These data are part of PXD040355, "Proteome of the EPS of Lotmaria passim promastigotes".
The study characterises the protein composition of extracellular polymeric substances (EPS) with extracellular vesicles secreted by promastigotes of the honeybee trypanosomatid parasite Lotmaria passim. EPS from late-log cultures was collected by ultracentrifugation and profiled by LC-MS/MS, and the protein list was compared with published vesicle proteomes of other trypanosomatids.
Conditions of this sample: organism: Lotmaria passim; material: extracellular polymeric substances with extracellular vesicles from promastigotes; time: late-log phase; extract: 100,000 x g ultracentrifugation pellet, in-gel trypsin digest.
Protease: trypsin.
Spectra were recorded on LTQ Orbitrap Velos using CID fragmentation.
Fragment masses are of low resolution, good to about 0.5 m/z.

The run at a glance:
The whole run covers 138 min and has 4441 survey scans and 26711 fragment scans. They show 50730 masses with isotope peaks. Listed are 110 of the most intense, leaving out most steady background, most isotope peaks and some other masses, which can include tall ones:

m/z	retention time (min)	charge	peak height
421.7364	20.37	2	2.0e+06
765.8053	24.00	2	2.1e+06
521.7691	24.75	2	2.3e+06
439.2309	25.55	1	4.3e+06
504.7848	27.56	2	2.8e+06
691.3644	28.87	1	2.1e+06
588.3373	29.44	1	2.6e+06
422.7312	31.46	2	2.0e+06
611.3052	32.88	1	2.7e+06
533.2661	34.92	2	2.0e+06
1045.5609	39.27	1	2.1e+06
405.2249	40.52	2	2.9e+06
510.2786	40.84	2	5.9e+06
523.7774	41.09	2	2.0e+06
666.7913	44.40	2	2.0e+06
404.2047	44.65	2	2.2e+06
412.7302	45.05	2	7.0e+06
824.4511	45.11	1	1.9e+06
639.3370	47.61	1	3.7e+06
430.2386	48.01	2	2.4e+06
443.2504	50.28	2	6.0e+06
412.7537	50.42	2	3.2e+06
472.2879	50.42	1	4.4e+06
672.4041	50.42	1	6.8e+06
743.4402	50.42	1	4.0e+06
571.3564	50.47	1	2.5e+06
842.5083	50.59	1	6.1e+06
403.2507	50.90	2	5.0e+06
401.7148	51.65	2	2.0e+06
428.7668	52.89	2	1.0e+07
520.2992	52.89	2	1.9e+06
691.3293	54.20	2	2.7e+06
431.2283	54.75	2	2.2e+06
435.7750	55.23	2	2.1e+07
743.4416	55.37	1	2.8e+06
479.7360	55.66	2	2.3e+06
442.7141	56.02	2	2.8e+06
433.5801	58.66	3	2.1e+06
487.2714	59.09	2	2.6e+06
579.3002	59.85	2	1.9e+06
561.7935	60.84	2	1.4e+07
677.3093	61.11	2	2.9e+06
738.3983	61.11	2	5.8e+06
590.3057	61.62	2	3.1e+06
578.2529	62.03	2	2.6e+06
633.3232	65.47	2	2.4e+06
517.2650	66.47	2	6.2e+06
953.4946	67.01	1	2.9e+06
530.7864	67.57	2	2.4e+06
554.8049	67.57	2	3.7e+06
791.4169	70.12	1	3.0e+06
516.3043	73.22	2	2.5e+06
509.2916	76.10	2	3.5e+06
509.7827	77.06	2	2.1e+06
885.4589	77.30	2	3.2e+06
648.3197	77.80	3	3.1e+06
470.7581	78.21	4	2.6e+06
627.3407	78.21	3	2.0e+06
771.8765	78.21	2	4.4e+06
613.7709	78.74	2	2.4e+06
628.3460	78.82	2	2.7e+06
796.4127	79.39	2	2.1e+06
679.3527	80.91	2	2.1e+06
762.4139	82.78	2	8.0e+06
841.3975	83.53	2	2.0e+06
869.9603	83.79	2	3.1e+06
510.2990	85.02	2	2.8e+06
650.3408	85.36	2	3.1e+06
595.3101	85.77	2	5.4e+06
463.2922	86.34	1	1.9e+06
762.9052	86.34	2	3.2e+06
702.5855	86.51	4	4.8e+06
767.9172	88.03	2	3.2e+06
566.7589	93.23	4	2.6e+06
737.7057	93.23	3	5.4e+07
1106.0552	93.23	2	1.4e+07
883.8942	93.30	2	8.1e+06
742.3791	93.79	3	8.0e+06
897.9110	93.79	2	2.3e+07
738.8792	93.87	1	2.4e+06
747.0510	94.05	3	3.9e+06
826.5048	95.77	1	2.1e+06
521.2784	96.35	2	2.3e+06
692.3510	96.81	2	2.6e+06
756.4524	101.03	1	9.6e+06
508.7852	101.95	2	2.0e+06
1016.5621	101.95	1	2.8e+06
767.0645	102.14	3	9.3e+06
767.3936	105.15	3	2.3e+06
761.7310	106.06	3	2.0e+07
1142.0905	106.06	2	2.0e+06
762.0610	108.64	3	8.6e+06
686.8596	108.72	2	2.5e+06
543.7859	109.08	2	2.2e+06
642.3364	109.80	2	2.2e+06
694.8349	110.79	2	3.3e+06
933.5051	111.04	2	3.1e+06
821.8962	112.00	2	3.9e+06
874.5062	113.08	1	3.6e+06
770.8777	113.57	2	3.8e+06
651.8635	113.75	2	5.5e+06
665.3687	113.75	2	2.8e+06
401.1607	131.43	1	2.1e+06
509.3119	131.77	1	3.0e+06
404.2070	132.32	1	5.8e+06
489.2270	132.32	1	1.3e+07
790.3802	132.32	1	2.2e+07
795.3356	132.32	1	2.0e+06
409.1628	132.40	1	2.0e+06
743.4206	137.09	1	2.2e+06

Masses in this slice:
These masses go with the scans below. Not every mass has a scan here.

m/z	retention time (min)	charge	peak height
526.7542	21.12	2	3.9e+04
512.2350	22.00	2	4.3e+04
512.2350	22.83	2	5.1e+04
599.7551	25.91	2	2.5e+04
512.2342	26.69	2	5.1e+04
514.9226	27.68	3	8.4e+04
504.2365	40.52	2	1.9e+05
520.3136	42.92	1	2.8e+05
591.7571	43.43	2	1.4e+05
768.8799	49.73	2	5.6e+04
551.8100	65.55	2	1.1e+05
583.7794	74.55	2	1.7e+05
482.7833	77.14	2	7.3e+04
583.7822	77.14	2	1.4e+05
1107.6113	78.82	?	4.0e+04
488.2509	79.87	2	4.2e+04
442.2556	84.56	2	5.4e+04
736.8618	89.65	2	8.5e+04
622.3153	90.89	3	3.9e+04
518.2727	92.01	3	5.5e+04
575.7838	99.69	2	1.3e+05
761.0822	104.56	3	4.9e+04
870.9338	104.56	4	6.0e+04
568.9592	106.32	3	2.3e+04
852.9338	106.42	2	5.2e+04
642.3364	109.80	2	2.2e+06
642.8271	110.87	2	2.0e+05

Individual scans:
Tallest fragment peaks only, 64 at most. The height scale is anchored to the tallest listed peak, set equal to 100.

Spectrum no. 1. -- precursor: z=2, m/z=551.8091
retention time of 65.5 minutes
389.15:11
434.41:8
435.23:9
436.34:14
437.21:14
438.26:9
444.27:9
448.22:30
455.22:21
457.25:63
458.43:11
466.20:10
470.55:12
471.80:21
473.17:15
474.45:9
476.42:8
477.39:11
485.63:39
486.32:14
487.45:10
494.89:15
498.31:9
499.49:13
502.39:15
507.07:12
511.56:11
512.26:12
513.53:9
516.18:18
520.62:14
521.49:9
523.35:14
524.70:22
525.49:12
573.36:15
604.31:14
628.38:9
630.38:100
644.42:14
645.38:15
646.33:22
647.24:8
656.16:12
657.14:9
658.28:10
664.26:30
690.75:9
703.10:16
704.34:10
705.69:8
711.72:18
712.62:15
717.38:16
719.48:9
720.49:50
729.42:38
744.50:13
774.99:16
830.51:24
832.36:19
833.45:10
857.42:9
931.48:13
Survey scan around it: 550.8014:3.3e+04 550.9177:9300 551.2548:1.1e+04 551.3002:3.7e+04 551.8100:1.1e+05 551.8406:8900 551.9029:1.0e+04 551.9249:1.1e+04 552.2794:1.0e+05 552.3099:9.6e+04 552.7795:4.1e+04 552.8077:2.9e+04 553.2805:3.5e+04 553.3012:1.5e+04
Candidate sequences:
#1 GNTTVGALLEK | very strong
Fragment annotation: y3 at 389.15; b5-H2O at 455.22; b5 at 473.17; y4 at 502.39; b6-H2O at 512.26; y5 at 573.36; y6 at 630.38; y7 at 729.42; y8 at 830.51; y9 at 931.48

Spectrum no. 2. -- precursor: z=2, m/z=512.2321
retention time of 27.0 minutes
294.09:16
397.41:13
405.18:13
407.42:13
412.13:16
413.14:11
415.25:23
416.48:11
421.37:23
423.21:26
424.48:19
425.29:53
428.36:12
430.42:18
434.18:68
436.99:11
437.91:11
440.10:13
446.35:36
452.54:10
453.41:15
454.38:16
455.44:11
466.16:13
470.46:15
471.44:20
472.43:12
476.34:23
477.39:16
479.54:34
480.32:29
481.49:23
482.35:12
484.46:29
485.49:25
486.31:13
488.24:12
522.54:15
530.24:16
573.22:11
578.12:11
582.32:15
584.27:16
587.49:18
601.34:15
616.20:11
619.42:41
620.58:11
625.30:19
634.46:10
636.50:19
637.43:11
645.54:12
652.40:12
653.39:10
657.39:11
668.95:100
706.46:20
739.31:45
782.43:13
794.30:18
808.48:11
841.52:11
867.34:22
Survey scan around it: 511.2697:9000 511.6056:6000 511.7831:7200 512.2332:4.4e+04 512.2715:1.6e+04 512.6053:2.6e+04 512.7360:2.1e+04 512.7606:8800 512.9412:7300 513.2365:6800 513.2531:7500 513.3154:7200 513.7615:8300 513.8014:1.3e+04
Candidate sequences:
#1 GVQNMAEM(+15.99)K | very strong
Fragment annotation: y2 at 294.09; y3 at 423.21; y7^2 at 434.18; b5 at 530.24; b6-NH3 at 584.27; b6 at 601.34; y5 at 625.30; y6 at 739.31; y7 at 867.34

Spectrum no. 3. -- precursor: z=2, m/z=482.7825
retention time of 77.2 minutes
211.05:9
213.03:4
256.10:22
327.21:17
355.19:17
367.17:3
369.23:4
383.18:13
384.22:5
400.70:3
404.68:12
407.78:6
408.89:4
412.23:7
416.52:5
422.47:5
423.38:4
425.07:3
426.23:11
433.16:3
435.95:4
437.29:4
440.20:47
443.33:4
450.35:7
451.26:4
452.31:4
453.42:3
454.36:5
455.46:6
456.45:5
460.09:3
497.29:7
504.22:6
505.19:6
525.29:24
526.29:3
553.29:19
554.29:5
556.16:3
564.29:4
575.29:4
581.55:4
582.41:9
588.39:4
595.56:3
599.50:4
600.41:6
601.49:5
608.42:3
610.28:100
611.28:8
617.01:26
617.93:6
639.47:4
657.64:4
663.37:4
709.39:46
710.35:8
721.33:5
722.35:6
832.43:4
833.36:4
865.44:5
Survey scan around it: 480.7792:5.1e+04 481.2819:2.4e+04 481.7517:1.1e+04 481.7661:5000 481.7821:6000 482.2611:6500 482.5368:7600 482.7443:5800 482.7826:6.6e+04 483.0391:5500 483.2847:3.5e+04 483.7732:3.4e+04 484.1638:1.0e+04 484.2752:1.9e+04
Candidate sequences:
#1 VGVVGLGGLGH | very strong
Fragment annotation: y2 at 213.03; b3 at 256.10; a4 at 327.21; b4 at 355.19; y4 at 383.18; y9^2 at 404.68; b5 at 412.23; y5 at 440.20; a6 at 497.29; b6 at 525.29; b6 iso1 at 526.29; y6 at 553.29; b7-H2O at 564.29; b7 at 582.41; y7 at 610.28; y7 iso1 at 611.28; b8 at 639.47; y8 at 709.39; y8 iso1 at 710.35; y10 at 865.44

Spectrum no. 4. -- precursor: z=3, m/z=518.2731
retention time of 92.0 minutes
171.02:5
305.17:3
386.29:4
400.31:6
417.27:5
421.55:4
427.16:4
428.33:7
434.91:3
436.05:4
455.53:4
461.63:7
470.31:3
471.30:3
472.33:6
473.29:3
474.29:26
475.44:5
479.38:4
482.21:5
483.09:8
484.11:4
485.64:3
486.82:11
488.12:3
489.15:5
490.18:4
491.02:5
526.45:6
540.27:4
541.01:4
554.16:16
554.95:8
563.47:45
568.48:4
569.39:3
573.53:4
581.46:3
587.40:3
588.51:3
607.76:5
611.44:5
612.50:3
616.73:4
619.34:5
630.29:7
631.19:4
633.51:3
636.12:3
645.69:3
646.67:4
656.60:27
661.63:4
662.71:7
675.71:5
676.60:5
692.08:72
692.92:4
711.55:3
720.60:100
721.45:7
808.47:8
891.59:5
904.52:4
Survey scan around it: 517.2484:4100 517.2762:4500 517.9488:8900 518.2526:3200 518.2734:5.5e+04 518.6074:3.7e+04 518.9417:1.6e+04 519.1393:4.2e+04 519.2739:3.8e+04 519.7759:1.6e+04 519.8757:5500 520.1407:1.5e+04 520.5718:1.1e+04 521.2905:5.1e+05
Candidate sequences:
#1 LGAWPHGGFGVGLER | very strong
Fragment annotation: b2 at 171.02; y3 at 417.27; b4 at 428.33; y4 at 474.29; y4 iso1 at 475.44; y11^2 at 563.47; y5 at 573.53; y12^2 at 656.60; y13^2 at 692.08; y14^2 at 720.60; y9 at 891.59

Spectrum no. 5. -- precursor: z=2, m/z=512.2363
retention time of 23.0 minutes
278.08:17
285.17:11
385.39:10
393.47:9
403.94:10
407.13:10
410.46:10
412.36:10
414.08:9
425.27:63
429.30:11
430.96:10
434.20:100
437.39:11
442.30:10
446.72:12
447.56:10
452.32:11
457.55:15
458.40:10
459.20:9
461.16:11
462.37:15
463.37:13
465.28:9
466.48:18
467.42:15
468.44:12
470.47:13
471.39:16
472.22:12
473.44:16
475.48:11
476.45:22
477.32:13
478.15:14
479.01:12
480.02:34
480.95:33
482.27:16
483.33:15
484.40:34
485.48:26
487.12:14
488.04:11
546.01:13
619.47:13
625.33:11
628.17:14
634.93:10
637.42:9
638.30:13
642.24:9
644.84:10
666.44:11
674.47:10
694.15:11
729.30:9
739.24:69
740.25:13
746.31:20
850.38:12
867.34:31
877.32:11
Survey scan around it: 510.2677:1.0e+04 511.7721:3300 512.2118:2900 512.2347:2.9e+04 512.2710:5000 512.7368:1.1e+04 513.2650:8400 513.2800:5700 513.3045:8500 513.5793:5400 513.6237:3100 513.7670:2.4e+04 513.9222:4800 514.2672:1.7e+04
The same precursor as scan 2, but 4 min earlier. A modification may sit on another residue here, which would move the fragments between the two sites. Recurring here: that scan's y5, y6, y7 and y7^2.
Candidate sequences:
#1 GVQNM(+15.99)AEMK | very strong
Fragment annotation: y2 at 278.08; b3 at 285.17; y3 at 407.13; y7-H2O^2 at 425.27; y7^2 at 434.20; y4-NH3 at 461.16; y4 at 478.15; y5 at 625.33; y6 at 739.24; y6 iso1 at 740.25; b7 at 746.31; y7 at 867.34; b8 at 877.32

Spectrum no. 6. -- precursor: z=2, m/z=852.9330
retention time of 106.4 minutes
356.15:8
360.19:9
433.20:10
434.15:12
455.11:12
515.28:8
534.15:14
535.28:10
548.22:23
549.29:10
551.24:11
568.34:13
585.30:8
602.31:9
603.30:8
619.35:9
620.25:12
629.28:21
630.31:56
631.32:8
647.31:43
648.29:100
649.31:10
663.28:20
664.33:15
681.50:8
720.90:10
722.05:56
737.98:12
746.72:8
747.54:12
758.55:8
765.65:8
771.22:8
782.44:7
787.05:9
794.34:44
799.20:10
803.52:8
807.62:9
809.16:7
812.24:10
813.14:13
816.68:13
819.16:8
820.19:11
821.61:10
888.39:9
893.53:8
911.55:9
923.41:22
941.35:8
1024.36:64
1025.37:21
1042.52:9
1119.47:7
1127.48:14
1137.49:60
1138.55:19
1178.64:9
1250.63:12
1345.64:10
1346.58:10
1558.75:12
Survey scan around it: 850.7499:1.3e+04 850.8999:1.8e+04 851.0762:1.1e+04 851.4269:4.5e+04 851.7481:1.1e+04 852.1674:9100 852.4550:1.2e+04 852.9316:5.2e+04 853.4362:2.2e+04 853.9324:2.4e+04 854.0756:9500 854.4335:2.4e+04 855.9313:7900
Candidate sequences:
#1 VINQILTEMDGMNVK | very strong
Fragment annotation: y3 at 360.19; b4 at 455.11; y5 at 548.22; y5 iso1 at 549.29; b5-NH3 at 551.24; b5 at 568.34; y6 at 663.28; b6 at 681.50; b7 at 782.44; y7 at 794.34; y14^2 at 803.52; b8-H2O at 893.53; b8 at 911.55; y8 at 923.41; y9 at 1024.36; y9 iso1 at 1025.37; b9 at 1042.52; y10-H2O at 1119.47; y10 at 1137.49; y10 iso1 at 1138.55; y11 at 1250.63; b12 at 1345.64; b12 iso1 at 1346.58; b14 at 1558.75

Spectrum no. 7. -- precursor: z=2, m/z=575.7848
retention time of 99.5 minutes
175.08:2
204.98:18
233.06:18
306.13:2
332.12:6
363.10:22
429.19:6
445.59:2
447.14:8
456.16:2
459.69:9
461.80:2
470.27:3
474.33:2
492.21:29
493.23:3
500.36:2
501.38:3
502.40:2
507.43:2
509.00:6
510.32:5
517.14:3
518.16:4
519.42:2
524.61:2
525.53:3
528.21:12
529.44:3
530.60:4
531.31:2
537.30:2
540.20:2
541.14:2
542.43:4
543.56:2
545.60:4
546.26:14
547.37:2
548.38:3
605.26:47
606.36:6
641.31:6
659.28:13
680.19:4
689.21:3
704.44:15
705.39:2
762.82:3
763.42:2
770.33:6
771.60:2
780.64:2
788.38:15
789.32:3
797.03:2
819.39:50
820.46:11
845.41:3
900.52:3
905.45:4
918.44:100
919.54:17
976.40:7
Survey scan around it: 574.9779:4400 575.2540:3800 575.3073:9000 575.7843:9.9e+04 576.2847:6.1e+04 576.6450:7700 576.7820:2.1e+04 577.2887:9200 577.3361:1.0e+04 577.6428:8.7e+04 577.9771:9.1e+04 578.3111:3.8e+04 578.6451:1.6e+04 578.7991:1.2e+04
Candidate sequences:
#1 TMVDVLEGMR | very strong
Fragment annotation: y1 at 175.08; a2 at 204.98; b2 at 233.06; y2 at 306.13; b3 at 332.12; y3 at 363.10; b4-H2O at 429.19; b4 at 447.14; y8^2 at 459.69; y4 at 492.21; y4 iso1 at 493.23; b5-H2O at 528.21; b5 at 546.26; b5 iso1 at 547.37; y5 at 605.26; y5 iso1 at 606.36; b6-H2O at 641.31; b6 at 659.28; y6 at 704.44; y6 iso1 at 705.39; b7-H2O at 770.33; b7 at 788.38; b7 iso1 at 789.32; y7 at 819.39; y7 iso1 at 820.46; b8 at 845.41; y8-H2O at 900.52; y8 at 918.44; y8 iso1 at 919.54; b9 at 976.40

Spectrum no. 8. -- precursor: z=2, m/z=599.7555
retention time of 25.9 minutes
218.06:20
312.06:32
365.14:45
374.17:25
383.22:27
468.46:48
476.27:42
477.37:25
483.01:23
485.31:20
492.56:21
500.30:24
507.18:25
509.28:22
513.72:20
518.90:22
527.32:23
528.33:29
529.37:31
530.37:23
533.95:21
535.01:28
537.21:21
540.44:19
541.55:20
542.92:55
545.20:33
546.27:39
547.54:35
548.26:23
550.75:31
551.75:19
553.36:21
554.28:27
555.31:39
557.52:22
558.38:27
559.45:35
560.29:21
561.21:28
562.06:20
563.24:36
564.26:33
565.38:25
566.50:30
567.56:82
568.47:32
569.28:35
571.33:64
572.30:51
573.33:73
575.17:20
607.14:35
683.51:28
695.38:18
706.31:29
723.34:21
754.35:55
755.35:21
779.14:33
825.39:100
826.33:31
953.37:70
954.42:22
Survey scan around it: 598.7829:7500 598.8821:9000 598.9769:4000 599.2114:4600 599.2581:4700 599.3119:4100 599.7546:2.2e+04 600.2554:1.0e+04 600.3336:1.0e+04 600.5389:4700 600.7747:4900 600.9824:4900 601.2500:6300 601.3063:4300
Candidate sequences:
#1 NMQAM(+15.99)MGSANK | strong
#2 NMQAMM(+15.99)GSANK | very weak
Same sequence; the site is what is uncertain.
Fragment annotation for the first candidate: a2 at 218.06; b3 at 374.17; y5 at 476.27; y10^2 at 542.92; b5-NH3 at 575.17; y6 at 607.14; b6-NH3 at 706.31; b6 at 723.34; y7 at 754.35; y7 iso1 at 755.35; y8 at 825.39; y8 iso1 at 826.33; y9 at 953.37; y9 iso1 at 954.42

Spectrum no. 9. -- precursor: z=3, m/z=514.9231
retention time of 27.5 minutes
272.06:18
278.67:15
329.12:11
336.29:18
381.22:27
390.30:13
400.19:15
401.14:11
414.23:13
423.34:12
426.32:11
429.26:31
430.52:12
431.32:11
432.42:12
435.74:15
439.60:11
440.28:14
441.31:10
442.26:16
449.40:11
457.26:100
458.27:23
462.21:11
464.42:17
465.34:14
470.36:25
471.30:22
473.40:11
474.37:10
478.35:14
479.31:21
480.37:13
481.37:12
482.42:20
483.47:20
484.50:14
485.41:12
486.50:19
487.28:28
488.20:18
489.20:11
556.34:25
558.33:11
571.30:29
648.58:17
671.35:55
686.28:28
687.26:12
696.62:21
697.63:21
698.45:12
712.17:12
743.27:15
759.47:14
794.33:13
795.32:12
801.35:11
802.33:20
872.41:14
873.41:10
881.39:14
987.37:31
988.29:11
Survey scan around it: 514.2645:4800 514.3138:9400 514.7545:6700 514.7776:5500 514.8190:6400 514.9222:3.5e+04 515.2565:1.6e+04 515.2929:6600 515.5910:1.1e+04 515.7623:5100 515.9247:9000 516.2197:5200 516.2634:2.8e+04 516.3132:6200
Candidate sequences:
#1 RGDIEDGEDVGKPR | very strong
Fragment annotation: y2 at 272.06; b3 at 329.12; y3 at 400.19; a4 at 414.23; y8^2 at 429.26; b4 at 442.26; y4 at 457.26; y4 iso1 at 458.27; y5 at 556.34; b5 at 571.30; y6 at 671.35; b6 at 686.28; b6 iso1 at 687.26; b7 at 743.27; b8 at 872.41; b9 at 987.37; b9 iso1 at 988.29

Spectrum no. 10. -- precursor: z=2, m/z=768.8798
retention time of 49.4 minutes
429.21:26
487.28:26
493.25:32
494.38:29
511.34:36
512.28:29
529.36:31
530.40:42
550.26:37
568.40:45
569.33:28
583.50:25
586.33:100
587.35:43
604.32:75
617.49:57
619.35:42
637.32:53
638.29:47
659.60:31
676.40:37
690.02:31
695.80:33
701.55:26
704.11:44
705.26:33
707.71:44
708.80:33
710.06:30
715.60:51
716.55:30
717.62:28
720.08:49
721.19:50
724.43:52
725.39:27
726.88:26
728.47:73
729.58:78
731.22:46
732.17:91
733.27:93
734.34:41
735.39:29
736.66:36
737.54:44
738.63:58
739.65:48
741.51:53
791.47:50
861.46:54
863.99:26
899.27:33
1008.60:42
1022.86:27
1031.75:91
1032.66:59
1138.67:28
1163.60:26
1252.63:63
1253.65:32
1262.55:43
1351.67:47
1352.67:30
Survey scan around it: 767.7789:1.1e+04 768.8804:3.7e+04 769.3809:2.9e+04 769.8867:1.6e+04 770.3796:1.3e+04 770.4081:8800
Candidate sequences:
#1 GKVDEFDEGSVVQK | very strong
Fragment annotation: b5-H2O at 511.34; b5 at 529.36; y6 at 617.49; b6 at 676.40; b7 at 791.47; y8 at 861.46; y9 at 1008.60; b11 at 1163.60; y11 at 1252.63; y11 iso1 at 1253.65; b12 at 1262.55; y12 at 1351.67; y12 iso1 at 1352.67

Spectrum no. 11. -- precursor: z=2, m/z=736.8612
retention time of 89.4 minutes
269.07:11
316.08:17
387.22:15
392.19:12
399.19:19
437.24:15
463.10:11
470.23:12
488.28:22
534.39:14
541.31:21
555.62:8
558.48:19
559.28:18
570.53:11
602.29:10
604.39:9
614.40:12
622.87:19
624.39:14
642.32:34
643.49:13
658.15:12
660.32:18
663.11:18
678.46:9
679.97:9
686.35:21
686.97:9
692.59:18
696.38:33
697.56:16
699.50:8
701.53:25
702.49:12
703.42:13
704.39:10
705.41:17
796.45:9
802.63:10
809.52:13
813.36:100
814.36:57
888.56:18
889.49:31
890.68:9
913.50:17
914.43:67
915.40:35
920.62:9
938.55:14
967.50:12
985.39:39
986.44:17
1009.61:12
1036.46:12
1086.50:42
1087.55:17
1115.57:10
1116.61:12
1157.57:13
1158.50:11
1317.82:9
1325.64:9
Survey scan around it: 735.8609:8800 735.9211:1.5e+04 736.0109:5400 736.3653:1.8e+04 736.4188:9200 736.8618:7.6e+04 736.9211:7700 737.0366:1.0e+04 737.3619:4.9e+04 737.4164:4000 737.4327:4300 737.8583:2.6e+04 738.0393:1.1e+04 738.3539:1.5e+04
Candidate sequences:
#1 APFATATPNGFELH | very strong
Fragment annotation: y2 at 269.07; b3 at 316.08; b4 at 387.22; b5-H2O at 470.23; b5 at 488.28; b6-H2O at 541.31; b6 at 559.28; y5 at 602.29; b7-H2O at 642.32; b7-H2O iso1 at 643.49; b7 at 660.32; y13^2 at 701.53; y7 at 813.36; y7 iso1 at 814.36; y8 at 914.43; y8 iso1 at 915.40; y9 at 985.39; y9 iso1 at 986.44; y10 at 1086.50; y10 iso1 at 1087.55; y11 at 1157.57; y11 iso1 at 1158.50

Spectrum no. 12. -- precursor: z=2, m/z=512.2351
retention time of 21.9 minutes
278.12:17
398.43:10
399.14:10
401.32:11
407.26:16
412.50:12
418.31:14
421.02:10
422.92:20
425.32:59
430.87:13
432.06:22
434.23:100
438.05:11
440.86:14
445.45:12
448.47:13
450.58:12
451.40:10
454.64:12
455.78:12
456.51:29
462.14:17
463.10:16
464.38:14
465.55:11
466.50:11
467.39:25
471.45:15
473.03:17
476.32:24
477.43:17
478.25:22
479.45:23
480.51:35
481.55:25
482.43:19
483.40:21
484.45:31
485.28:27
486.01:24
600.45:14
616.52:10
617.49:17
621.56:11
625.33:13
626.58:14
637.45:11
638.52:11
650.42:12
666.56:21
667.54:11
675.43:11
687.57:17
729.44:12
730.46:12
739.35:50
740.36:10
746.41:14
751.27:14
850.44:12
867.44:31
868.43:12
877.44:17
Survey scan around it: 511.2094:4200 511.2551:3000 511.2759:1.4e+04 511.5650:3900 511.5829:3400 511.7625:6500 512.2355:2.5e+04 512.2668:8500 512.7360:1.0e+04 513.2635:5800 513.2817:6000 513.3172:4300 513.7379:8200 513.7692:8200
The same precursor as scan 5. Shared peaks include that scan's b8, y2, y3, y4, y5, y6, y7 and y7^2.
Candidate sequences:
#1 GVQNM(+15.99)AEMK | very strong
Fragment annotation: y2 at 278.12; b4 at 399.14; y3 at 407.26; y7-H2O^2 at 425.32; y7^2 at 434.23; y4 at 478.25; y5 at 625.33; y6 at 739.35; y6 iso1 at 740.36; b7 at 746.41; y7 at 867.44; y7 iso1 at 868.43; b8 at 877.44

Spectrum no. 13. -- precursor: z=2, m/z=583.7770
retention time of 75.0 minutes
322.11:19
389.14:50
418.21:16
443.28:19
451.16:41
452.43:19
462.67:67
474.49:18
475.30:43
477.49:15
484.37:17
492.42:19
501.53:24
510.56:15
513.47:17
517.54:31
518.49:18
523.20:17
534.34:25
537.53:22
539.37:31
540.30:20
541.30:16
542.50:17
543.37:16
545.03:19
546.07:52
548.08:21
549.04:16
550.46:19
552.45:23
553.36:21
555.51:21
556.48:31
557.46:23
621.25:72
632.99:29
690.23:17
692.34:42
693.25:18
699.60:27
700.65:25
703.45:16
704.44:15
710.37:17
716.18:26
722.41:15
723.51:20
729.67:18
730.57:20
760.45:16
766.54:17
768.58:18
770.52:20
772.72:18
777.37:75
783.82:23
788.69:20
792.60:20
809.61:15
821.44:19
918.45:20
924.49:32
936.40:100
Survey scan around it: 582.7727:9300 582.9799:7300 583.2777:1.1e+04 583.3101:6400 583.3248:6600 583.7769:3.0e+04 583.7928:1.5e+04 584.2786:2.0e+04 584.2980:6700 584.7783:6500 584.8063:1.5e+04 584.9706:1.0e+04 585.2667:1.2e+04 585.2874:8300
Candidate sequences:
#1 VMDEAGLEFR | very strong
Fragment annotation: y2 at 322.11; y3 at 451.16; b4 at 475.30; y9^2 at 534.34; b5 at 546.07; y5 at 621.25; y6 at 692.34; y6 iso1 at 693.25; b7 at 716.18; y7 at 821.44; y8 at 936.40

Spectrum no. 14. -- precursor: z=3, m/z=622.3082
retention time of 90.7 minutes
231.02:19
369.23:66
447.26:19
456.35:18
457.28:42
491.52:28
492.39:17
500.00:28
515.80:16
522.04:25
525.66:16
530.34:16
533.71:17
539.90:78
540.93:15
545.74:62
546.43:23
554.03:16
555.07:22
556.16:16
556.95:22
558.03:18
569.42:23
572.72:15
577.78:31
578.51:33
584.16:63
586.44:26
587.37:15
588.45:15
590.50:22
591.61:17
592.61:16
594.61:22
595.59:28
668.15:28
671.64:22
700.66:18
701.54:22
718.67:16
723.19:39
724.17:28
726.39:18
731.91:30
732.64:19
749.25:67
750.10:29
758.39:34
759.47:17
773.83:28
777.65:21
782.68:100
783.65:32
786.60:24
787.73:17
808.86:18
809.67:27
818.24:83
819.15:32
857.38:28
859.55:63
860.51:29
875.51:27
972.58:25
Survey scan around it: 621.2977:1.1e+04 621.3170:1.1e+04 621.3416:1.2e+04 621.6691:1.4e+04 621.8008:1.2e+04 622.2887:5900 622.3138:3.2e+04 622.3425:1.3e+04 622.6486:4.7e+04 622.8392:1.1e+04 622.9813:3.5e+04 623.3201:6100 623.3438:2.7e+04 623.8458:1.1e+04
Candidate sequences:
#1 DDATQKPHLTSFMVFK | strong
Fragment annotation: b2 at 231.02; b8^2 at 447.26; y15^3 at 584.16; y11^2 at 668.15; b12^2 or y5 at 671.64; y12^2 at 731.91; y6 at 758.39; y6 iso1 at 759.47; y13^2 at 782.68; b14^2 at 786.60; y14^2 at 818.24; y7 at 859.55; y7 iso1 at 860.51; y15^2 at 875.51; y8 at 972.58

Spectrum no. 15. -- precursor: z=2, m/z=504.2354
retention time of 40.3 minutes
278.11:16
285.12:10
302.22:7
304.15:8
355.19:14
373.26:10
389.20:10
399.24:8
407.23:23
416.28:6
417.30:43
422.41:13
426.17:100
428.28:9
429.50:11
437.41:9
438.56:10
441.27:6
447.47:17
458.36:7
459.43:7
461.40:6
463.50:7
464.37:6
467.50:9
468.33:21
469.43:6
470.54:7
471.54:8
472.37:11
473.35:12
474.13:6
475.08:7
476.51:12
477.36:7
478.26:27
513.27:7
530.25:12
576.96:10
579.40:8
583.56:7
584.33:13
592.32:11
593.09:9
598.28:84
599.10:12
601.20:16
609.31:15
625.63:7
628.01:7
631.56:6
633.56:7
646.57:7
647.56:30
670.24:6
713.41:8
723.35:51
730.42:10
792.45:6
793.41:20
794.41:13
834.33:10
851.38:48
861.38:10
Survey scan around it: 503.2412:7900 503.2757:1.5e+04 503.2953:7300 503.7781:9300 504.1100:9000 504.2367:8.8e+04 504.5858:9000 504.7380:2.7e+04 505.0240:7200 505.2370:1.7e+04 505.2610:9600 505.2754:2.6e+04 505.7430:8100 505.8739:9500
Against scan 2, the neutral mass is about 15.99 Da lighter. Shared peaks include that scan's b5 and b6. Shifted by that mass: that scan's y2 to 278.11, y3 to 407.23, y5 to 609.31, y6 to 723.35, y7 to 851.38.
Candidate sequences:
#1 GVQNMAEMK | very strong
Fragment annotation: y2 at 278.11; b3 at 285.12; y3-H2O at 389.20; b4 at 399.24; y3 at 407.23; y7-H2O^2 at 417.30; y7^2 at 426.17; y4 at 478.26; b5-NH3 at 513.27; b5 at 530.25; b6 at 601.20; y5 at 609.31; y6 at 723.35; b7 at 730.42; y7-NH3 at 834.33; y7 at 851.38; b8 at 861.38

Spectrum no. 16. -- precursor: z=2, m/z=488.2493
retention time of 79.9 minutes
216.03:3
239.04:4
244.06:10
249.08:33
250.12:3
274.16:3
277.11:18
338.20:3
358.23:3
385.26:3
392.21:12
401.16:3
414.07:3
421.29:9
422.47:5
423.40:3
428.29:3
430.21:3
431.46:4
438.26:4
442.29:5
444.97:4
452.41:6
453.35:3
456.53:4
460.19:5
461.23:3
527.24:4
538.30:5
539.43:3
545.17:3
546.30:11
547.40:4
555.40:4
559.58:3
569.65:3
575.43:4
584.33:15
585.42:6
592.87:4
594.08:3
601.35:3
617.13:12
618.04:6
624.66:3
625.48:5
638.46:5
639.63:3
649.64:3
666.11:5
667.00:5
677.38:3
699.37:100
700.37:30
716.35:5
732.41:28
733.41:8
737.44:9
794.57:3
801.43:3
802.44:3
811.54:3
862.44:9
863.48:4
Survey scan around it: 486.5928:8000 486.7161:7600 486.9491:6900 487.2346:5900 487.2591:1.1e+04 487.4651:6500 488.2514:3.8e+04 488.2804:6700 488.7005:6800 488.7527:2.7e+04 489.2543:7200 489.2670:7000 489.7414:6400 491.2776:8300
Candidate sequences:
#1 LYDYFVR | very strong
Fragment annotation: a2 at 249.08; y2 at 274.16; b2 at 277.11; b3 at 392.21; y3 at 421.29; b4 at 555.40; y4 at 584.33; y4 iso1 at 585.42; y5 at 699.37; y5 iso1 at 700.37; b6 at 801.43; y6 at 862.44; y6 iso1 at 863.48

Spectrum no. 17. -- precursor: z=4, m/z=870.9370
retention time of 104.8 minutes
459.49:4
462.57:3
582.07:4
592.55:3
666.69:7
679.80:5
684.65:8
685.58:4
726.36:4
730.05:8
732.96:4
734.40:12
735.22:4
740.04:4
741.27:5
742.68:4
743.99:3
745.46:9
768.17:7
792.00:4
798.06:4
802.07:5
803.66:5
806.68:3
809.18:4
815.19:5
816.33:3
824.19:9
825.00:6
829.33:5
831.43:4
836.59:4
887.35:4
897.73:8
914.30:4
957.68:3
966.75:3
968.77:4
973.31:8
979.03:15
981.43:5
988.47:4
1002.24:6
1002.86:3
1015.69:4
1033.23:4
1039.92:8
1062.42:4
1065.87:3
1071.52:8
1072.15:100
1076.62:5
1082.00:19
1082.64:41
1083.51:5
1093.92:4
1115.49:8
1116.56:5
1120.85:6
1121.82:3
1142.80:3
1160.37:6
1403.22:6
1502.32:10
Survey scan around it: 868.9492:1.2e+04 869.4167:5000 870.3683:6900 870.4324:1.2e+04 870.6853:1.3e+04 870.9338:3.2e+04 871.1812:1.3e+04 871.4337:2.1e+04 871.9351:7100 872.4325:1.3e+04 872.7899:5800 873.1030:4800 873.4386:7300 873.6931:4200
Candidate sequences: unidentified

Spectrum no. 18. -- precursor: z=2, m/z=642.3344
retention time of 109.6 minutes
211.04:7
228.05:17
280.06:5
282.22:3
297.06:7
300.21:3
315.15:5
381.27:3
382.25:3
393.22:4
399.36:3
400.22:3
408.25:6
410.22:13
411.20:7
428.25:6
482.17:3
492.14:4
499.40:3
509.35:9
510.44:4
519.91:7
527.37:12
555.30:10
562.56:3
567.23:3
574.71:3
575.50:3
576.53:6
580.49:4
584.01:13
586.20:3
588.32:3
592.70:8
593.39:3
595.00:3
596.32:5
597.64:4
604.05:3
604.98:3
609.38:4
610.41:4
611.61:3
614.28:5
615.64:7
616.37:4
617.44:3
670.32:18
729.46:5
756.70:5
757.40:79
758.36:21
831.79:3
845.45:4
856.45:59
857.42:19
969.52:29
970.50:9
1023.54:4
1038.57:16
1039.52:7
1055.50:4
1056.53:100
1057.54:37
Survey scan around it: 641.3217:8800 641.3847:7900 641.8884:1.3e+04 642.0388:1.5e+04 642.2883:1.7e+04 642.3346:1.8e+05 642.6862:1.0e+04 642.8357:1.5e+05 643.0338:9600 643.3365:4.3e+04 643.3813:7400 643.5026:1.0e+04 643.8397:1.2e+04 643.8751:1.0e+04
Candidate sequences:
#1 VQSLVSDFFGGK | very strong
Fragment annotation: b2-NH3 at 211.04; b2 at 228.05; b3 at 315.15; a4 at 400.22; y4 at 408.25; b4-H2O at 410.22; b4 at 428.25; a5 at 499.40; b5-H2O at 509.35; b5 at 527.37; y5 at 555.30; y11-H2O^2 at 584.01; b6-H2O at 596.32; b6 at 614.28; y6 at 670.32; b7 at 729.46; y7 at 757.40; y7 iso1 at 758.36; y8 at 856.45; y8 iso1 at 857.42; y9 at 969.52; y9 iso1 at 970.50; b9 at 1023.54; y10-H2O at 1038.57; y10 at 1056.53; y10 iso1 at 1057.54

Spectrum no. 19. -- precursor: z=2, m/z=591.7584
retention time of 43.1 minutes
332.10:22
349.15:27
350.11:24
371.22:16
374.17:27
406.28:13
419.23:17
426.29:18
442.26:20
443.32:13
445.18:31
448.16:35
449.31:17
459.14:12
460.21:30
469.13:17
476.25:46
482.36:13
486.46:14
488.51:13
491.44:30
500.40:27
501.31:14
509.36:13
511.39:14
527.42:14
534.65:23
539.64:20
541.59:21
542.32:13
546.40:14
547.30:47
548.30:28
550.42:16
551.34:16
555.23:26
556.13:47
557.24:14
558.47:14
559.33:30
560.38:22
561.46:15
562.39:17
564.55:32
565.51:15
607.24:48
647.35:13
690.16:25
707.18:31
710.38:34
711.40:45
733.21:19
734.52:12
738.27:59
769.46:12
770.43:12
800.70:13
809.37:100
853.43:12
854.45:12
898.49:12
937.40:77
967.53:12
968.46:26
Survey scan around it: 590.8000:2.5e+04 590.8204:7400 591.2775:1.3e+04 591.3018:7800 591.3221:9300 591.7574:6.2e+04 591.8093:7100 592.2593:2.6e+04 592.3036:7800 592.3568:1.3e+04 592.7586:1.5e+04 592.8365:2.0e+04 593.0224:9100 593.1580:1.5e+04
Against scan 8, this peptide measures about 15.99 Da lighter. Recurring here: that scan's b3, y5 and y6. Moved by the same mass: that scan's b6 to 707.18, y7 to 738.27, y8 to 809.37, y9 to 937.40.
Candidate sequences:
#1 NMQAMMGSANK | very strong
Fragment annotation: y3 at 332.10; b3 at 374.17; y4 at 419.23; b4 at 445.18; y5 at 476.25; y6 at 607.24; b6 at 707.18; y7 at 738.27; y8 at 809.37; y9 at 937.40

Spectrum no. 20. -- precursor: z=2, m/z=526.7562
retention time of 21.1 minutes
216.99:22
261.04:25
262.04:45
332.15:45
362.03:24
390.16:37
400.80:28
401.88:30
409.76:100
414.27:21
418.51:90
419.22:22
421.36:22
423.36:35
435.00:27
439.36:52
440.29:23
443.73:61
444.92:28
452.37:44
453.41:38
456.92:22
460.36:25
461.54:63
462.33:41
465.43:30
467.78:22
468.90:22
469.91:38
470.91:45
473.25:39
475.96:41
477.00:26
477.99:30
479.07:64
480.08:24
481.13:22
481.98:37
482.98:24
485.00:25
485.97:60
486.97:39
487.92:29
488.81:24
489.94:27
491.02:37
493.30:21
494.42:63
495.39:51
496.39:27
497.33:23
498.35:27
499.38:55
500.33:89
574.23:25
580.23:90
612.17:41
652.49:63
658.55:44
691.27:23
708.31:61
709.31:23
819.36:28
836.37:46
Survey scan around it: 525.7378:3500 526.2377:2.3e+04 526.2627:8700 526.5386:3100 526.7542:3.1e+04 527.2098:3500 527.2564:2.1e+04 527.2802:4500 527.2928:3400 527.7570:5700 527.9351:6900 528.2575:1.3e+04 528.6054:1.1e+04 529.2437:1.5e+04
Candidate sequences:
#1 TDQQTFANK | very strong
Fragment annotation: b2 at 216.99; y2 at 261.04; y3 at 332.15; y4 at 479.07; y4 iso1 at 480.08; b5 at 574.23; y5 at 580.23; y6-NH3 at 691.27; y6 at 708.31; y6 iso1 at 709.31; y7-NH3 at 819.36; y7 at 836.37

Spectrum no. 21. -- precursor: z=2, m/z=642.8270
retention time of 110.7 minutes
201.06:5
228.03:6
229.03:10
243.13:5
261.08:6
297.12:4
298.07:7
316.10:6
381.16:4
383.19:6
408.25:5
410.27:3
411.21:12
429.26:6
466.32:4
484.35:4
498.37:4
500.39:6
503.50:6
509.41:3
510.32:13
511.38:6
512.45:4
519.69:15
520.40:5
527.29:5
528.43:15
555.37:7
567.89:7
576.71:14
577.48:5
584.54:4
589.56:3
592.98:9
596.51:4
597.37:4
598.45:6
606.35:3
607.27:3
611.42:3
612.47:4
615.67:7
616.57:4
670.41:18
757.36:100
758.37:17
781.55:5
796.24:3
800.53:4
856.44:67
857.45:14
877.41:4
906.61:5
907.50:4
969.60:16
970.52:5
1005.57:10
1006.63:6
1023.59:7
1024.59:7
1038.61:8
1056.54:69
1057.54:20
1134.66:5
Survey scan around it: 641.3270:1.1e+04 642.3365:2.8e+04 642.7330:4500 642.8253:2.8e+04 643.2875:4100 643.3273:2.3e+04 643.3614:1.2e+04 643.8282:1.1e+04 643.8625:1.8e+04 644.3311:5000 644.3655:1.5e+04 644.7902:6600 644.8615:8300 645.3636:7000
Compared with scan 18, this peptide measures about 0.99 Da heavier. Recurring here: scan 18's y4, y5, y6, y7, y8, y9 and y10.
Candidate sequences:
#1 VQ(+0.98)SLVSDFFGGK | strong
Fragment annotation: a2 at 201.06; b2 at 229.03; y3-H2O at 243.13; y3 at 261.08; b3-H2O at 298.07; b3 at 316.10; y4 at 408.25; b4-H2O at 411.21; b4 at 429.26; a5 at 500.39; b5-H2O at 510.32; b5 at 528.43; y5 at 555.37; b6-NH3 at 598.45; y6 at 670.41; y7 at 757.36; y7 iso1 at 758.37; y8 at 856.44; y8 iso1 at 857.45; b8 at 877.41; y9 at 969.60; y9 iso1 at 970.52; b9 at 1024.59; y10-H2O at 1038.61; y10 at 1056.54; y10 iso1 at 1057.54

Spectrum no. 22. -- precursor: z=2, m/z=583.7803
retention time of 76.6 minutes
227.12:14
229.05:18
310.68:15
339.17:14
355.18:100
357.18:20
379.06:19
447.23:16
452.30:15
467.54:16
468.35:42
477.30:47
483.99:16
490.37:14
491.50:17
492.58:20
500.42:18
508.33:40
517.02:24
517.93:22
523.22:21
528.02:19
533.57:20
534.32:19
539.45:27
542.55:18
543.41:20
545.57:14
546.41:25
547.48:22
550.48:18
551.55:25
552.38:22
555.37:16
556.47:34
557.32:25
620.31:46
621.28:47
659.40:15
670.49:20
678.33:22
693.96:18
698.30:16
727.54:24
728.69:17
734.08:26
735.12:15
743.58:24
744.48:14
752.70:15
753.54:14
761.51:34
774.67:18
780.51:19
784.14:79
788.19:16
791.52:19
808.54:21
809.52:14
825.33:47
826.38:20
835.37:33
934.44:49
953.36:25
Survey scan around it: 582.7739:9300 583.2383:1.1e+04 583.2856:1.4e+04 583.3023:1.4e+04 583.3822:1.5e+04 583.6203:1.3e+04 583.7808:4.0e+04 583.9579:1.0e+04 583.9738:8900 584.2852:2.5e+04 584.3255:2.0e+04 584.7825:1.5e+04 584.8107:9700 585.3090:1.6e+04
Relative to scan 7, the neutral mass is about 15.99 Da heavier. Shared peaks include scan 7's b4 and b6. Moved by the same mass: that scan's y3 to 379.06, y4 to 508.33, y5 to 621.28, y7 to 835.37, y8 to 934.44.
Candidate sequences:
#1 TMVDVLEGM(+15.99)R | very strong
Fragment annotation: y3 at 379.06; b4 at 447.23; y4 at 508.33; y5 at 621.28; b6 at 659.40; y7 at 835.37; y8 at 934.44

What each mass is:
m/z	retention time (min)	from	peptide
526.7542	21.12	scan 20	TDQQTFANK
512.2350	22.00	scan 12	GVQNM(+15.99)AEMK
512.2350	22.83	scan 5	GVQNM(+15.99)AEMK
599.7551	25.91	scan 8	NMQAM(+15.99)MGSANK (site uncertain)
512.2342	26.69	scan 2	GVQNMAEM(+15.99)K
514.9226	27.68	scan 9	RGDIEDGEDVGKPR
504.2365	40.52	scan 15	GVQNMAEMK
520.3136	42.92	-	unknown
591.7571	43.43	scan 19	NMQAMMGSANK
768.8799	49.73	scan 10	GKVDEFDEGSVVQK
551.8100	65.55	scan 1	GNTTVGALLEK
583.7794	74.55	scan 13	VMDEAGLEFR
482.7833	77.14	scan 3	VGVVGLGGLGH
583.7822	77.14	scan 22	TMVDVLEGM(+15.99)R
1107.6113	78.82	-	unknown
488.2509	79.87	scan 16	LYDYFVR
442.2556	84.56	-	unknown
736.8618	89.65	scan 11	APFATATPNGFELH
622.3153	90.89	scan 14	DDATQKPHLTSFMVFK
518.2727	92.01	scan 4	LGAWPHGGFGVGLER
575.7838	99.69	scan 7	TMVDVLEGMR
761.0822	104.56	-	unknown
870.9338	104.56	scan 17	unknown
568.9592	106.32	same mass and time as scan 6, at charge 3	VINQILTEMDGMNVK
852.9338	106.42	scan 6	VINQILTEMDGMNVK
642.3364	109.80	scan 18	VQSLVSDFFGGK
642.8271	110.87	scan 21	VQ(+0.98)SLVSDFFGGK